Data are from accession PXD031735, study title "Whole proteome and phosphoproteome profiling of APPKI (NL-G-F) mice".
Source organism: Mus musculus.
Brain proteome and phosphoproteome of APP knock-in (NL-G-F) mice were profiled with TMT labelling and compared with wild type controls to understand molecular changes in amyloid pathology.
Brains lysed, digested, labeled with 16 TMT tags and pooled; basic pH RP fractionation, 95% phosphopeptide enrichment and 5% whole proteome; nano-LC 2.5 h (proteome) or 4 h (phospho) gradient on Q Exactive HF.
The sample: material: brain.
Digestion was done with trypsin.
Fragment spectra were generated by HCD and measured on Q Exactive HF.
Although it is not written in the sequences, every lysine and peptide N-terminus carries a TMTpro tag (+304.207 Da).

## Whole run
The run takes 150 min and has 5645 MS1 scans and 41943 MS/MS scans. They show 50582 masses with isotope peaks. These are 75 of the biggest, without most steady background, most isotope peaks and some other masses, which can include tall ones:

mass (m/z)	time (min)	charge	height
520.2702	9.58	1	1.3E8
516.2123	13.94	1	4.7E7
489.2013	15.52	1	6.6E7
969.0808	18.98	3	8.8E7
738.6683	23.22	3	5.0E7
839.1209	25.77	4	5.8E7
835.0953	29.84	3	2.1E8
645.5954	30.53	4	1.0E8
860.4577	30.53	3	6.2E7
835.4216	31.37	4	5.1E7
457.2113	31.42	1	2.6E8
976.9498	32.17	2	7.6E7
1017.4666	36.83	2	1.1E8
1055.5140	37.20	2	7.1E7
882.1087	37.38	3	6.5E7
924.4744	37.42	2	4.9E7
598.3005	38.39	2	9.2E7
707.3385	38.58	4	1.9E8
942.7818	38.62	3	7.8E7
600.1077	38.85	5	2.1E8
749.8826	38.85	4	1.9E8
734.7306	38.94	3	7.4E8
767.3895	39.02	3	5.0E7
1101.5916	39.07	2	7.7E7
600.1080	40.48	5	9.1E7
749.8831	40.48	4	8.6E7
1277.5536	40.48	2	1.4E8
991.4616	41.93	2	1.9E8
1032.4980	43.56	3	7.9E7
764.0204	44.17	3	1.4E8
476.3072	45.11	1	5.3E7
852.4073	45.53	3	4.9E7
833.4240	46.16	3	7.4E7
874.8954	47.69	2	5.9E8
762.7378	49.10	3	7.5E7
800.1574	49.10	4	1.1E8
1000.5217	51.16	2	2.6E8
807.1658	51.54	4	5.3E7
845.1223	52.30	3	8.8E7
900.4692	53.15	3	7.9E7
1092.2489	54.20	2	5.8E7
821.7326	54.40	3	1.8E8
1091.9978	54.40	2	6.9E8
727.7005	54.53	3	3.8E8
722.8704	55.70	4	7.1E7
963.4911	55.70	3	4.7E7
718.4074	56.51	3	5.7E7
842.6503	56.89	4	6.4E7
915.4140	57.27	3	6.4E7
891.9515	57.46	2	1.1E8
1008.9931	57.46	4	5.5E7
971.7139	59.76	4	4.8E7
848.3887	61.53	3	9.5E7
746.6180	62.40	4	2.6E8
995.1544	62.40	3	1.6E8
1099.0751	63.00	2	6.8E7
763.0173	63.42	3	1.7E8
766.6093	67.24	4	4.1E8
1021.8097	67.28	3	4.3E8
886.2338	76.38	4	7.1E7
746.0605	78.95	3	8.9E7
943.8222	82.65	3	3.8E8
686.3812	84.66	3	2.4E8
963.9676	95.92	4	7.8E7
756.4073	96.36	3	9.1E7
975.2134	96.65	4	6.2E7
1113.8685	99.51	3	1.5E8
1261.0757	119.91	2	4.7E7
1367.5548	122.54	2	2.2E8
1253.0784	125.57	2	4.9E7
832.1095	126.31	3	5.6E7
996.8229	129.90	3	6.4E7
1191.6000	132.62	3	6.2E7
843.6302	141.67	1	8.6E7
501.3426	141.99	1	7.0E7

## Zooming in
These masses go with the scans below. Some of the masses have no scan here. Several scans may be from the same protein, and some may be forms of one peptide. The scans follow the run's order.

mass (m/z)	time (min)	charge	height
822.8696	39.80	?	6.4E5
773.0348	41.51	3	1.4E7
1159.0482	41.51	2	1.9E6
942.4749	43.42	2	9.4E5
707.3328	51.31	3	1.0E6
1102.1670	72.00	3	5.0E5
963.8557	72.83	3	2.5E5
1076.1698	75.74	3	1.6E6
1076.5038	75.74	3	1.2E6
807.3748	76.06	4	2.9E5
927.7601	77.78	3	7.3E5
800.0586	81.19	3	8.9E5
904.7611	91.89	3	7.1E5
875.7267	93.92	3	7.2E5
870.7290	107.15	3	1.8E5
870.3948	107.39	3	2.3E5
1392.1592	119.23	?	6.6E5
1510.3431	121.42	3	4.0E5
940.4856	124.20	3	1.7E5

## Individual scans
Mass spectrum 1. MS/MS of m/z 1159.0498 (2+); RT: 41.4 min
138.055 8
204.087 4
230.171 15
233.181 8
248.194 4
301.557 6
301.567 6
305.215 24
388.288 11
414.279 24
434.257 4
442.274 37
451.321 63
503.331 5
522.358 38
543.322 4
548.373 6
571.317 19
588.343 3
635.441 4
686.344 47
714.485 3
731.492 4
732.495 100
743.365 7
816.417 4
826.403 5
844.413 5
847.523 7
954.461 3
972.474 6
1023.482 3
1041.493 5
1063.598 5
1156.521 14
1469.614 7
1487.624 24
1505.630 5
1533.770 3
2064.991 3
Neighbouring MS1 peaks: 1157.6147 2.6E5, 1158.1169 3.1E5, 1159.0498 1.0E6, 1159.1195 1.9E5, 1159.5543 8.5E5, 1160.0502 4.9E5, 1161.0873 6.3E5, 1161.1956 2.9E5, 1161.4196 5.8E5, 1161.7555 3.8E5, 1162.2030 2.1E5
Ions assigned: 451.32 y1, 522.36 y2, 635.44 y3, 732.50 y4, 847.52 y5, 1063.60 y7, 442.27 b1, 571.32 b2, 686.34 b3, 743.37 b4, 844.41 b5, 972.47 b6, 714.49 y4-18, 1533.77 y12-98, 826.40 b5-18, 954.46 b6-18, 1041.49 b7-98, 1156.52 b8-98, 1487.62 b11-98, 414.28 a1, 543.32 a2, 816.42 a5, 305.22 whole tag
Call: HEDGTQS(+79.97)DSEDPLAK [98%]
Source protein: Centrosomal protein of 170 kDa protein B (Cep170b, Q80U49)

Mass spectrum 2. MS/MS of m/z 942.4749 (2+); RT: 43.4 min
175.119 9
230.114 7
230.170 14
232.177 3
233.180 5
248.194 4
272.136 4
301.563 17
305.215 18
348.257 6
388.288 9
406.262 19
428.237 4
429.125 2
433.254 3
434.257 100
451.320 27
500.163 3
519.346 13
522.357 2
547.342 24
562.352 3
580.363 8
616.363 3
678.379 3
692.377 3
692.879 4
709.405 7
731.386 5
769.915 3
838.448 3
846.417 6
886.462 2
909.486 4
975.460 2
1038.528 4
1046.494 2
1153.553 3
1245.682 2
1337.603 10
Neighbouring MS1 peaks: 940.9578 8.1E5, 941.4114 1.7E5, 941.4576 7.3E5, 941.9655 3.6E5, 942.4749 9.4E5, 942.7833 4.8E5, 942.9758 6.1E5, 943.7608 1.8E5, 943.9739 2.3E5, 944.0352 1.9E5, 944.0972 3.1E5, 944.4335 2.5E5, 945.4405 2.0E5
Ions assigned: 451.32 y1, 580.36 y2, 709.41 y3, 838.45 y4, 406.26 b1, 562.35 y2-18, 692.38 y3-17, 305.22 whole tag
Call: TT(+79.97)RRM(+15.99)EEEK [80%]; T(+79.97)TRRM(+15.99)EEEK [10%]
The fragments leave the site open.
Source protein: Titin (Ttn, A2ASS6)

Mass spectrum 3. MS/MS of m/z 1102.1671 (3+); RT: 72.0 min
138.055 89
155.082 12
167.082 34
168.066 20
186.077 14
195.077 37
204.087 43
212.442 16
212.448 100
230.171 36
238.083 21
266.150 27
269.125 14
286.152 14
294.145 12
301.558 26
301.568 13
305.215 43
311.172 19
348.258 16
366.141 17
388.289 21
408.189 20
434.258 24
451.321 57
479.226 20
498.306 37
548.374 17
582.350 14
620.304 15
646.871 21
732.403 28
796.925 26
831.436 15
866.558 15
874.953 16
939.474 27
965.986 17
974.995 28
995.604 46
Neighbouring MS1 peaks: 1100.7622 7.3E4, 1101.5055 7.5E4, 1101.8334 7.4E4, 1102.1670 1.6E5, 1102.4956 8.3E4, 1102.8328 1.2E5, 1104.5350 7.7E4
Ions assigned: 434.26 b1, 866.56 b2, 995.60 b3, 498.31 b3^2, 582.35 b5^2, 646.87 b6^2, 732.40 b8^2, 796.93 b9^2, 620.30 y6-64, 831.44 b10-98^2, 874.95 b11-98^2, 939.47 b12-98^2, 975.00 b13-98^2, 311.17 int. PVN, 305.22 whole tag
Call: EKEPAEGNES(+79.97)SEAPS(+79.97)PVNAM(+15.99)NSFV [50%]; EKEPAEGNES(+79.97)SEAPSPVNAM(+15.99)NS(+79.97)FV [25%]; EKEPAEGNESS(+79.97)EAPS(+79.97)PVNAM(+15.99)NSFV [10%]; anything else [15%]
The fragments leave the site open.
Source protein: Neuronal cell adhesion molecule (Nrcam, Q810U4)

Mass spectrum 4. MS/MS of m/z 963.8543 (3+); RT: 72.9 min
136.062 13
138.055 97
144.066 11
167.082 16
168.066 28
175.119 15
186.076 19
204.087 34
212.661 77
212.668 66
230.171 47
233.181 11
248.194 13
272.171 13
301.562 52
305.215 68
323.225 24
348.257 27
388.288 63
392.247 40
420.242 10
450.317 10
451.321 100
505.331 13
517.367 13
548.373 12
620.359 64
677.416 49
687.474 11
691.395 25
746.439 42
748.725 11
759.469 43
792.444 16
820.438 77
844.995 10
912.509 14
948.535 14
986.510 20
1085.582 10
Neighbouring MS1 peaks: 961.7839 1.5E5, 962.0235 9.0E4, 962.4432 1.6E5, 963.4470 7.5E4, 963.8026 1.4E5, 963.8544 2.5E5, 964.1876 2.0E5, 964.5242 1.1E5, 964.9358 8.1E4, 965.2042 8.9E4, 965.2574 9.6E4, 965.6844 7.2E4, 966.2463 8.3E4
Ions assigned: 451.32 y1, 677.42 y3, 948.54 y6, 392.25 b1, 505.33 b2, 620.36 b3, 691.40 b4, 820.44 b5, 746.44 y4-18, 845.00 y11-98^2, 986.51 b7-18, 1085.58 b8-18, 792.44 a5, 305.22 whole tag
Call: SLDAEPSVPS(+79.97)AAKPSSPEK [50%]; SLDAEPSVPSAAKPSS(+79.97)PEK [25%]; SLDAEPS(+79.97)VPSAAKPSSPEK [25%]
The fragments leave the site open.
Source protein: Pogo transposable element with ZNF domain (Pogz, Q8BZH4)

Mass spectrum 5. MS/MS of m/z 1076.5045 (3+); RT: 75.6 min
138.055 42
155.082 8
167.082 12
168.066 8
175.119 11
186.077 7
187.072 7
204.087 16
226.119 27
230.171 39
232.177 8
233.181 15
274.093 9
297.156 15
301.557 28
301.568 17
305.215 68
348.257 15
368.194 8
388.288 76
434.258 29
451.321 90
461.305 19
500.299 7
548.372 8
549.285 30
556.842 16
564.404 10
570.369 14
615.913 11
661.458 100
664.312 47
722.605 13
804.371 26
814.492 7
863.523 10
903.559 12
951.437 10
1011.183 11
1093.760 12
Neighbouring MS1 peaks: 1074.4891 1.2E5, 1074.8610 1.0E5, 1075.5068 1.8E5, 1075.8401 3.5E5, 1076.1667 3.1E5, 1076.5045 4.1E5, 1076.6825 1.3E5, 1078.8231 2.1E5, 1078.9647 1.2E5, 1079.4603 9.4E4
Ions assigned: 451.32 y1, 564.40 y2, 661.46 y3, 1093.76 y4, 615.91 y5^2, 434.26 b1, 549.29 b2, 664.31 b3, 804.37 b5-98, 951.44 b6-98, 305.22 whole tag
Call: EDDGT(+79.97)FGEYS(+79.97)DAEDHKPLK selected as M+2 [50%]; EDDGT(+79.97)FGEY(+79.97)SDAEDHKPLK selected as M+2 [35%]; EDDGTFGEY(+79.97)S(+79.97)DAEDHKPLK selected as M+2 [10%]
The fragments leave the site open.
Source protein: Neuronal cell adhesion molecule (Nrcam, Q810U4)

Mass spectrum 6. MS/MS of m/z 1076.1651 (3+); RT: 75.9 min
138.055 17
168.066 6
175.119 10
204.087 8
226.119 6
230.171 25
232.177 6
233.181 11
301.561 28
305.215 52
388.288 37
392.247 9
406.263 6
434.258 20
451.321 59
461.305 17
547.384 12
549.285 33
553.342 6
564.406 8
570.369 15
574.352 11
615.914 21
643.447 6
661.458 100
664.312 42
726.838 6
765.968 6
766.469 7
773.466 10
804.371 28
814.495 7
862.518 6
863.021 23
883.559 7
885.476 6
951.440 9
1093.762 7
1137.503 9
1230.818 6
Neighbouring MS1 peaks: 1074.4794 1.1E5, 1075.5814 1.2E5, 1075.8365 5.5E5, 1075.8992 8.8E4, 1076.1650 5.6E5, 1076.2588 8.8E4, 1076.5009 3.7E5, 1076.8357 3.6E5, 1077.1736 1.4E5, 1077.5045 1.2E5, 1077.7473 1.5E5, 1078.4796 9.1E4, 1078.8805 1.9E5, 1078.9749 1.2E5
Ions assigned: 451.32 y1, 564.41 y2, 661.46 y3, 1093.76 y4, 547.38 y4^2, 1230.82 y5, 615.91 y5^2, 773.47 y8^2, 434.26 b1, 549.29 b2, 664.31 b3, 643.45 y3-18, 804.37 b5-98, 951.44 b6-98, 1137.50 b8-98, 406.26 a1, 570.37 int. HK, 305.22 whole tag
Call: EDDGT(+79.97)FGEYS(+79.97)DAEDHKPLK selected as M+1 [55%]; EDDGT(+79.97)FGEY(+79.97)SDAEDHKPLK selected as M+1 [35%]; EDDGTFGEY(+79.97)S(+79.97)DAEDHKPLK selected as M+1 [5%]
The fragments leave the site open.
Source protein: Neuronal cell adhesion molecule (Nrcam, Q810U4)

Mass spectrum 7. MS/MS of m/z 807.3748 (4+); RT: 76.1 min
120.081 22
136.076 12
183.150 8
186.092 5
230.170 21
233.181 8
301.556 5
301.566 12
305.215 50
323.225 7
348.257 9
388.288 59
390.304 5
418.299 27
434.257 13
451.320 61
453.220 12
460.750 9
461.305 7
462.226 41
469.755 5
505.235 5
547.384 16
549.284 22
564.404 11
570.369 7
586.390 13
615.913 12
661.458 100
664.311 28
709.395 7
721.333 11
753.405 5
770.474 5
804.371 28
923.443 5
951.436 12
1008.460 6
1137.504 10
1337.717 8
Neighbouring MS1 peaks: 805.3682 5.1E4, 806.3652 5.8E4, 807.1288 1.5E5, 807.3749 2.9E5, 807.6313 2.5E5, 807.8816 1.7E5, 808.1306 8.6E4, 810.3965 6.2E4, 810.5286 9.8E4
Ions assigned: 451.32 y1, 564.40 y2, 661.46 y3, 547.38 y4^2, 615.91 y5^2, 434.26 b1, 549.28 b2, 664.31 b3, 721.33 b4, 804.37 b5-98, 951.44 b6-98, 1008.46 b7-98, 1137.50 b8-98, 570.37 int. HK, 120.08 F immonium, 136.08 Y immonium, 305.22 whole tag
Call: EDDGT(+79.97)FGEYS(+79.97)DAEDHKPLK selected as M+1 [55%]; EDDGT(+79.97)FGEY(+79.97)SDAEDHKPLK selected as M+1 [40%]
The fragments leave the site open.
Source protein: Neuronal cell adhesion molecule (Nrcam, Q810U4)

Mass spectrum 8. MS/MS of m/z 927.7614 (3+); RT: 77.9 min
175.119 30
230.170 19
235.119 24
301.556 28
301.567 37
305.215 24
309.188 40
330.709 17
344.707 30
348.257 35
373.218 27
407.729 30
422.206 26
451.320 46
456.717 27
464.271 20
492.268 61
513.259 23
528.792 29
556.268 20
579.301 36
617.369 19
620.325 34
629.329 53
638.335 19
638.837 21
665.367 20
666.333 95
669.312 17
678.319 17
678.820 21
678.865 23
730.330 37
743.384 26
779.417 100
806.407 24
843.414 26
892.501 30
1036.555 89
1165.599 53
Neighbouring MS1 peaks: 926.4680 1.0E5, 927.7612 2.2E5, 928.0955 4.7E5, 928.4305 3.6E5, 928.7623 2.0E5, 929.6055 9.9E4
Ions assigned: 175.12 y1, 556.27 y4, 730.33 y6, 422.21 b5^2, 492.27 y4-64, 579.30 y5-64, 666.33 y6-64, 779.42 y7-64, 892.50 y8-64, 1036.56 y10-64, 1165.60 y11-64, 617.37 b3-98, 309.19 b3-98^2, 344.71 b4-98^2, 373.22 b5-98^2, 456.72 b6-98^2, 513.26 b7-98^2, 678.32 b10-98^2, 305.22 whole tag, 678.82 b10-98^2 isotope
Call: RSS(+79.97)AGS(+79.97)LESNVEGSIISSPHM(+15.99)R [75%]; RS(+79.97)SAGS(+79.97)LESNVEGSIISSPHM(+15.99)R [10%]; anything else [15%]
The fragments leave the site open.
Source protein: IQ motif and Sec7 domain 1 (Iqsec1, E9PUA3)

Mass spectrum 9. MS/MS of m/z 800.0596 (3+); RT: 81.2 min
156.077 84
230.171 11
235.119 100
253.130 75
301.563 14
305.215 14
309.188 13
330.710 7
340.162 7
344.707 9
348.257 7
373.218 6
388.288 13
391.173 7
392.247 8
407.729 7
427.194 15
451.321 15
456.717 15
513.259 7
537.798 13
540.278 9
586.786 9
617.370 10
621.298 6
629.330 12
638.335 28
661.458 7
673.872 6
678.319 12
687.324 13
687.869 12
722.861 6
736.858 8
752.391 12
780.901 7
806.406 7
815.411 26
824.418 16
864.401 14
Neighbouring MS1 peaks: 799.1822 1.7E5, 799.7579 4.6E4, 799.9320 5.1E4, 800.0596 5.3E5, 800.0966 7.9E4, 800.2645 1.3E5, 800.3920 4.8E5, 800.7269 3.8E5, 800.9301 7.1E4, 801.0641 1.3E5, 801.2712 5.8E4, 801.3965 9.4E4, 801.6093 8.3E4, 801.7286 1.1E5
Ions assigned: 156.08 y1, 253.13 y2, 340.16 y3, 427.19 y4, 540.28 y5, 586.79 b8^2, 687.32 b10^2, 736.86 b11^2, 235.12 y2-18, 617.37 b3-98, 309.19 b3-98^2, 344.71 b4-98^2, 373.22 b5-98^2, 456.72 b6-18^2, 537.80 b8-98^2, 621.30 b9-18^2, 638.34 b10-98^2, 687.87 b11-98^2, 752.39 b12-98^2, 780.90 b13-98^2, 824.42 b14-98^2, 864.40 b14-18^2, 305.22 whole tag
Call: RSS(+79.97)AGSLESNVEGSIISSPH [65%]; RS(+79.97)SAGSLESNVEGSIISSPH [35%]
The fragments leave the site open.
Source protein: IQ motif and Sec7 domain 1 (Iqsec1, E9PUA3)

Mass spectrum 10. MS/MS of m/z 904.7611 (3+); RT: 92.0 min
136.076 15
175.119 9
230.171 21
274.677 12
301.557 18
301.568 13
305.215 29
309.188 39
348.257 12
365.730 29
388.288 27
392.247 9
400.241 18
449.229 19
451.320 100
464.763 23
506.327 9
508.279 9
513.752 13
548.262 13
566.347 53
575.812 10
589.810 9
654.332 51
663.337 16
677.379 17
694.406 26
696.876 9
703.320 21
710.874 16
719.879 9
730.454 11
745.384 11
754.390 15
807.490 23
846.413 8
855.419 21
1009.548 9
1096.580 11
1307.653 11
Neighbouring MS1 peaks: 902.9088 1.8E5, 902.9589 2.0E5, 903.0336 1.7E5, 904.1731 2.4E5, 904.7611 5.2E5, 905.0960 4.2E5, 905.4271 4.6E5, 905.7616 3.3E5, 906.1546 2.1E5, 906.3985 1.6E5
Ions assigned: 451.32 y1, 566.35 y2, 694.41 y3, 807.49 y4, 1009.55 y6, 1096.58 y7, 392.25 b1, 274.68 b2^2, 677.38 y3-17, 309.19 b3-98^2, 730.45 b4-98, 365.73 b4-98^2, 449.23 b5-98^2, 513.75 b6-98^2, 703.32 b9-98^2, 136.08 Y immonium, 305.22 whole tag
Call: SRS(+79.97)LS(+79.97)ESYELSSDLQDK [98%]
Source protein: IQ motif and Sec7 domain 1 (Iqsec1, E9PUA3)

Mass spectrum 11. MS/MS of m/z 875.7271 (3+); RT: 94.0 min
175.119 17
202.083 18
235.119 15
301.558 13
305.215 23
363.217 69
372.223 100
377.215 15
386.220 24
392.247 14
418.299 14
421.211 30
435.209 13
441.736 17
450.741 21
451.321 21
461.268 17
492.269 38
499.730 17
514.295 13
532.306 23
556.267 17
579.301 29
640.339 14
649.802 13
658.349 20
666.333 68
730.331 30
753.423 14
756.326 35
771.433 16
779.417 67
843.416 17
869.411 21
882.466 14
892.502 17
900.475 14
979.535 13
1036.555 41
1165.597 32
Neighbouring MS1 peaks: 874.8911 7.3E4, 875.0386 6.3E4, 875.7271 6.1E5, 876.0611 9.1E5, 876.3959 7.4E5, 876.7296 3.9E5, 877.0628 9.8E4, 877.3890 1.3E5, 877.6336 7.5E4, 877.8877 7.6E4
Ions assigned: 175.12 y1, 556.27 y4, 730.33 y6, 843.42 y7, 392.25 b1, 492.27 y4-64, 579.30 y5-64, 666.33 y6-64, 779.42 y7-64, 892.50 y8-64, 979.54 y9-64, 1036.56 y10-64, 1165.60 y11-64, 461.27 b2-98, 532.31 b3-98, 756.33 b5-98, 869.41 b6-98, 305.22 whole tag
Call: SS(+79.97)AGS(+79.97)LESNVEGSIISSPHM(+15.99)R [80%]; S(+79.97)SAGS(+79.97)LESNVEGSIISSPHM(+15.99)R [5%]
The fragments leave the site open.
Source protein: IQ motif and Sec7 domain 1 (Iqsec1, E9PUA3)

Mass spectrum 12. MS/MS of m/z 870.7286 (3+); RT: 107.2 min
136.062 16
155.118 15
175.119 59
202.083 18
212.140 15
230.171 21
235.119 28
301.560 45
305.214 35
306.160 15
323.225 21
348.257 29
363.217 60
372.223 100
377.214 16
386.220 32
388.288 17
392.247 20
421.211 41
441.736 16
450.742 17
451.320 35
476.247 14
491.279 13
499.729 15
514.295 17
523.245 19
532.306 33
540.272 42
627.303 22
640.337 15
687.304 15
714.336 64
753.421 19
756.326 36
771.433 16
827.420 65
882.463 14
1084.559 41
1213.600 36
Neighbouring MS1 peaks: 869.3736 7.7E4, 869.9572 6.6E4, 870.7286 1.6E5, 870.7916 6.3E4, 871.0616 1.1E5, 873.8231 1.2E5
Ions assigned: 175.12 y1, 306.16 y2, 540.27 y4, 627.30 y5, 714.34 y6, 827.42 y7, 1084.56 y10, 1213.60 y11, 392.25 b1, 687.30 b4, 523.25 y4-17, 532.31 b3-98, 756.33 b5-98, 305.21 whole tag
Call: SS(+79.97)AGS(+79.97)LESNVEGSIISSPHMR selected as M+1 [90%]
Source protein: IQ motif and Sec7 domain 1 (Iqsec1, E9PUA3)

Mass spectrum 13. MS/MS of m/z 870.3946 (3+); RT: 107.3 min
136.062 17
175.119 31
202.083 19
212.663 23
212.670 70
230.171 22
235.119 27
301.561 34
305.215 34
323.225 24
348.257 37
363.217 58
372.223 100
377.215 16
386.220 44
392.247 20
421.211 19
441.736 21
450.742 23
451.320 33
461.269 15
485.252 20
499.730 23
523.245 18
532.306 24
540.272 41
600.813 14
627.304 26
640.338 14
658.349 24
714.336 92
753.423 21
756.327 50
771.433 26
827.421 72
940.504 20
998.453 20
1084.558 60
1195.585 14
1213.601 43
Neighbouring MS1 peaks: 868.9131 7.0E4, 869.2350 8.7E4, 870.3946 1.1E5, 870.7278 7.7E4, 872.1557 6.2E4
Ions assigned: 175.12 y1, 540.27 y4, 627.30 y5, 714.34 y6, 827.42 y7, 940.50 y8, 1084.56 y10, 1213.60 y11, 392.25 b1, 523.25 y4-17, 1195.59 y11-18, 461.27 b2-98, 532.31 b3-98, 756.33 b5-98, 998.45 b7-98, 202.08 int. SN, 235.12 int. PH, 305.22 whole tag
Call: SS(+79.97)AGS(+79.97)LESNVEGSIISSPHMR [90%]; S(+79.97)SAGS(+79.97)LESNVEGSIISSPHMR [5%]
The fragments leave the site open.
Source protein: IQ motif and Sec7 domain 1 (Iqsec1, E9PUA3)

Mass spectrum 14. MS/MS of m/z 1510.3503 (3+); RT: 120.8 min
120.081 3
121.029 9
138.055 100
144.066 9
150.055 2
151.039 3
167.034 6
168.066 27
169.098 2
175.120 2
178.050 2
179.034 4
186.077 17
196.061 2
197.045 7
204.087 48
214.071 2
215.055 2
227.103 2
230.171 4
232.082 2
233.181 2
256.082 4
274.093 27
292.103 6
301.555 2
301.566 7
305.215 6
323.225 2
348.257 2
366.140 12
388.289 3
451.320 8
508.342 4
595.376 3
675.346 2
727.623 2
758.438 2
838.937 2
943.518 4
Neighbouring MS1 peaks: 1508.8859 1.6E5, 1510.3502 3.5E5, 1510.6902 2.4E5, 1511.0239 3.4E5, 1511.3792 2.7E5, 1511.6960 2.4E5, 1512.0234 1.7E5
Ions assigned: 451.32 y1, 508.34 y2, 595.38 y3, 758.44 y4, 943.52 y6, 120.08 F immonium, 305.22 whole tag
Call: KEDS(+79.97)DDSLVDYGEGVNGQFNEDGS(+79.97)FIGQYSGK [25%]; KEDSDDS(+79.97)LVDYGEGVNGQFNEDGS(+79.97)FIGQYSGK [20%]; KEDSDDSLVDY(+79.97)GEGVNGQFNEDGS(+79.97)FIGQYSGK [10%]; anything else [45%]
The fragments leave the site open.
Source protein: Neuronal cell adhesion molecule (Nrcam, Q810U4), if the peptide is right

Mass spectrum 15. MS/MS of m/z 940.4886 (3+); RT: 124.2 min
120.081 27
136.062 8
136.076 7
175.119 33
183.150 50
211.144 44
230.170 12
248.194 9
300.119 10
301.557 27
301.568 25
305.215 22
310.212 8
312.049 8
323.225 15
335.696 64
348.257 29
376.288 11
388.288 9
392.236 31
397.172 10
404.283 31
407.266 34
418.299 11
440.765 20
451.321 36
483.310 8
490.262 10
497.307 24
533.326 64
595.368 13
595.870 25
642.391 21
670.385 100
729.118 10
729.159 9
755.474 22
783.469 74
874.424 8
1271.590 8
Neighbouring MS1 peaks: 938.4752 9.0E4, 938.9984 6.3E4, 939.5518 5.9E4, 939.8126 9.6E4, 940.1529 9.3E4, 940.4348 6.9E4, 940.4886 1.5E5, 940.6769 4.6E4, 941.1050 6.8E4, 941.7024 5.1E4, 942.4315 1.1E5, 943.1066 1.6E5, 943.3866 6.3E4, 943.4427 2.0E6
Ions assigned: 175.12 y1, 490.26 y4, 404.28 b1, 533.33 b2, 670.39 b3, 335.70 b3^2, 783.47 b4, 392.24 b4^2, 440.77 b5^2, 497.31 b6^2, 874.42 y8-18, 595.37 b8-98^2, 376.29 a1, 642.39 a3, 755.47 a4, 183.15 int. LP-28, 211.14 int. LP, 300.12 int. PSD, 397.17 int. PPSD, 305.22 whole tag, 595.87 b8-98^2 isotope
Call: VEHLPLLT(+79.97)IEPPSDSSVELSDR selected as M+2 [60%]; VEHLPLLTIEPPSDS(+79.97)SVELSDR selected as M+2 [15%]; VEHLPLLTIEPPSDSS(+79.97)VELSDR selected as M+2 [10%]; anything else [15%]
The fragments leave the site open.
Source protein: IQ motif and Sec7 domain 1 (Iqsec1, E9PUA3)

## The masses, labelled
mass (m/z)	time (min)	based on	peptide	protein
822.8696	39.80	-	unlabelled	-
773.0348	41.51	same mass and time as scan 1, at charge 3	HEDGTQS(+79.97)DSEDPLAK	Cep170b
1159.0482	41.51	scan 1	HEDGTQS(+79.97)DSEDPLAK	Cep170b
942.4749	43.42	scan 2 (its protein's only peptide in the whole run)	TT(+79.97)RRM(+15.99)EEEK (site uncertain)	Ttn (rests on one peptide)
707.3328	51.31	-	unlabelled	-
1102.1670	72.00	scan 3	EKEPAEGNES(+79.97)SEAPS(+79.97)PVNAM(+15.99)NSFV (site uncertain)	Nrcam
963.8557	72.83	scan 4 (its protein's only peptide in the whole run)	SLDAEPSVPS(+79.97)AAKPSSPEK (site uncertain)	Pogz (rests on one peptide)
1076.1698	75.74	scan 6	EDDGT(+79.97)FGEYS(+79.97)DAEDHKPLK selected as M+1 (site uncertain)	Nrcam
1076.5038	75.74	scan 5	EDDGT(+79.97)FGEYS(+79.97)DAEDHKPLK selected as M+2 (site uncertain)	Nrcam
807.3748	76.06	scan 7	EDDGT(+79.97)FGEYS(+79.97)DAEDHKPLK selected as M+1 (site uncertain)	Nrcam
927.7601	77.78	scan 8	RSS(+79.97)AGS(+79.97)LESNVEGSIISSPHM(+15.99)R (site uncertain)	Iqsec1
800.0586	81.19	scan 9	RSS(+79.97)AGSLESNVEGSIISSPH (site uncertain)	Iqsec1
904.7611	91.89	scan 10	SRS(+79.97)LS(+79.97)ESYELSSDLQDK	Iqsec1
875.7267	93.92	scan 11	SS(+79.97)AGS(+79.97)LESNVEGSIISSPHM(+15.99)R (site uncertain)	Iqsec1
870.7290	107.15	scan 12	SS(+79.97)AGS(+79.97)LESNVEGSIISSPHMR selected as M+1	Iqsec1
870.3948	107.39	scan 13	SS(+79.97)AGS(+79.97)LESNVEGSIISSPHMR (site uncertain)	Iqsec1
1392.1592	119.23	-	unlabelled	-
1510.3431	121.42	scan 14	KEDS(+79.97)DDSLVDYGEGVNGQFNEDGS(+79.97)FIGQYSGK (only a guess)	Nrcam, if the peptide is right
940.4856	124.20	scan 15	VEHLPLLT(+79.97)IEPPSDSSVELSDR selected as M+2 (site uncertain)	Iqsec1

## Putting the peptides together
- Scans 3, 5, 6 and 7: 2 peptides of Neuronal cell adhesion molecule (Nrcam, Q810U4). These scans cover residues 1169-1187 and 1233-1256 of its 1256 residues. Scan 14 may belong here too.
- Scans 8, 9, 10, 11, 12, 13 and 15: 5 peptides of IQ motif and Sec7 domain 1 (Iqsec1, E9PUA3). These scans cover residues 88-104, 358-379 and 922-943 of its 1099 residues.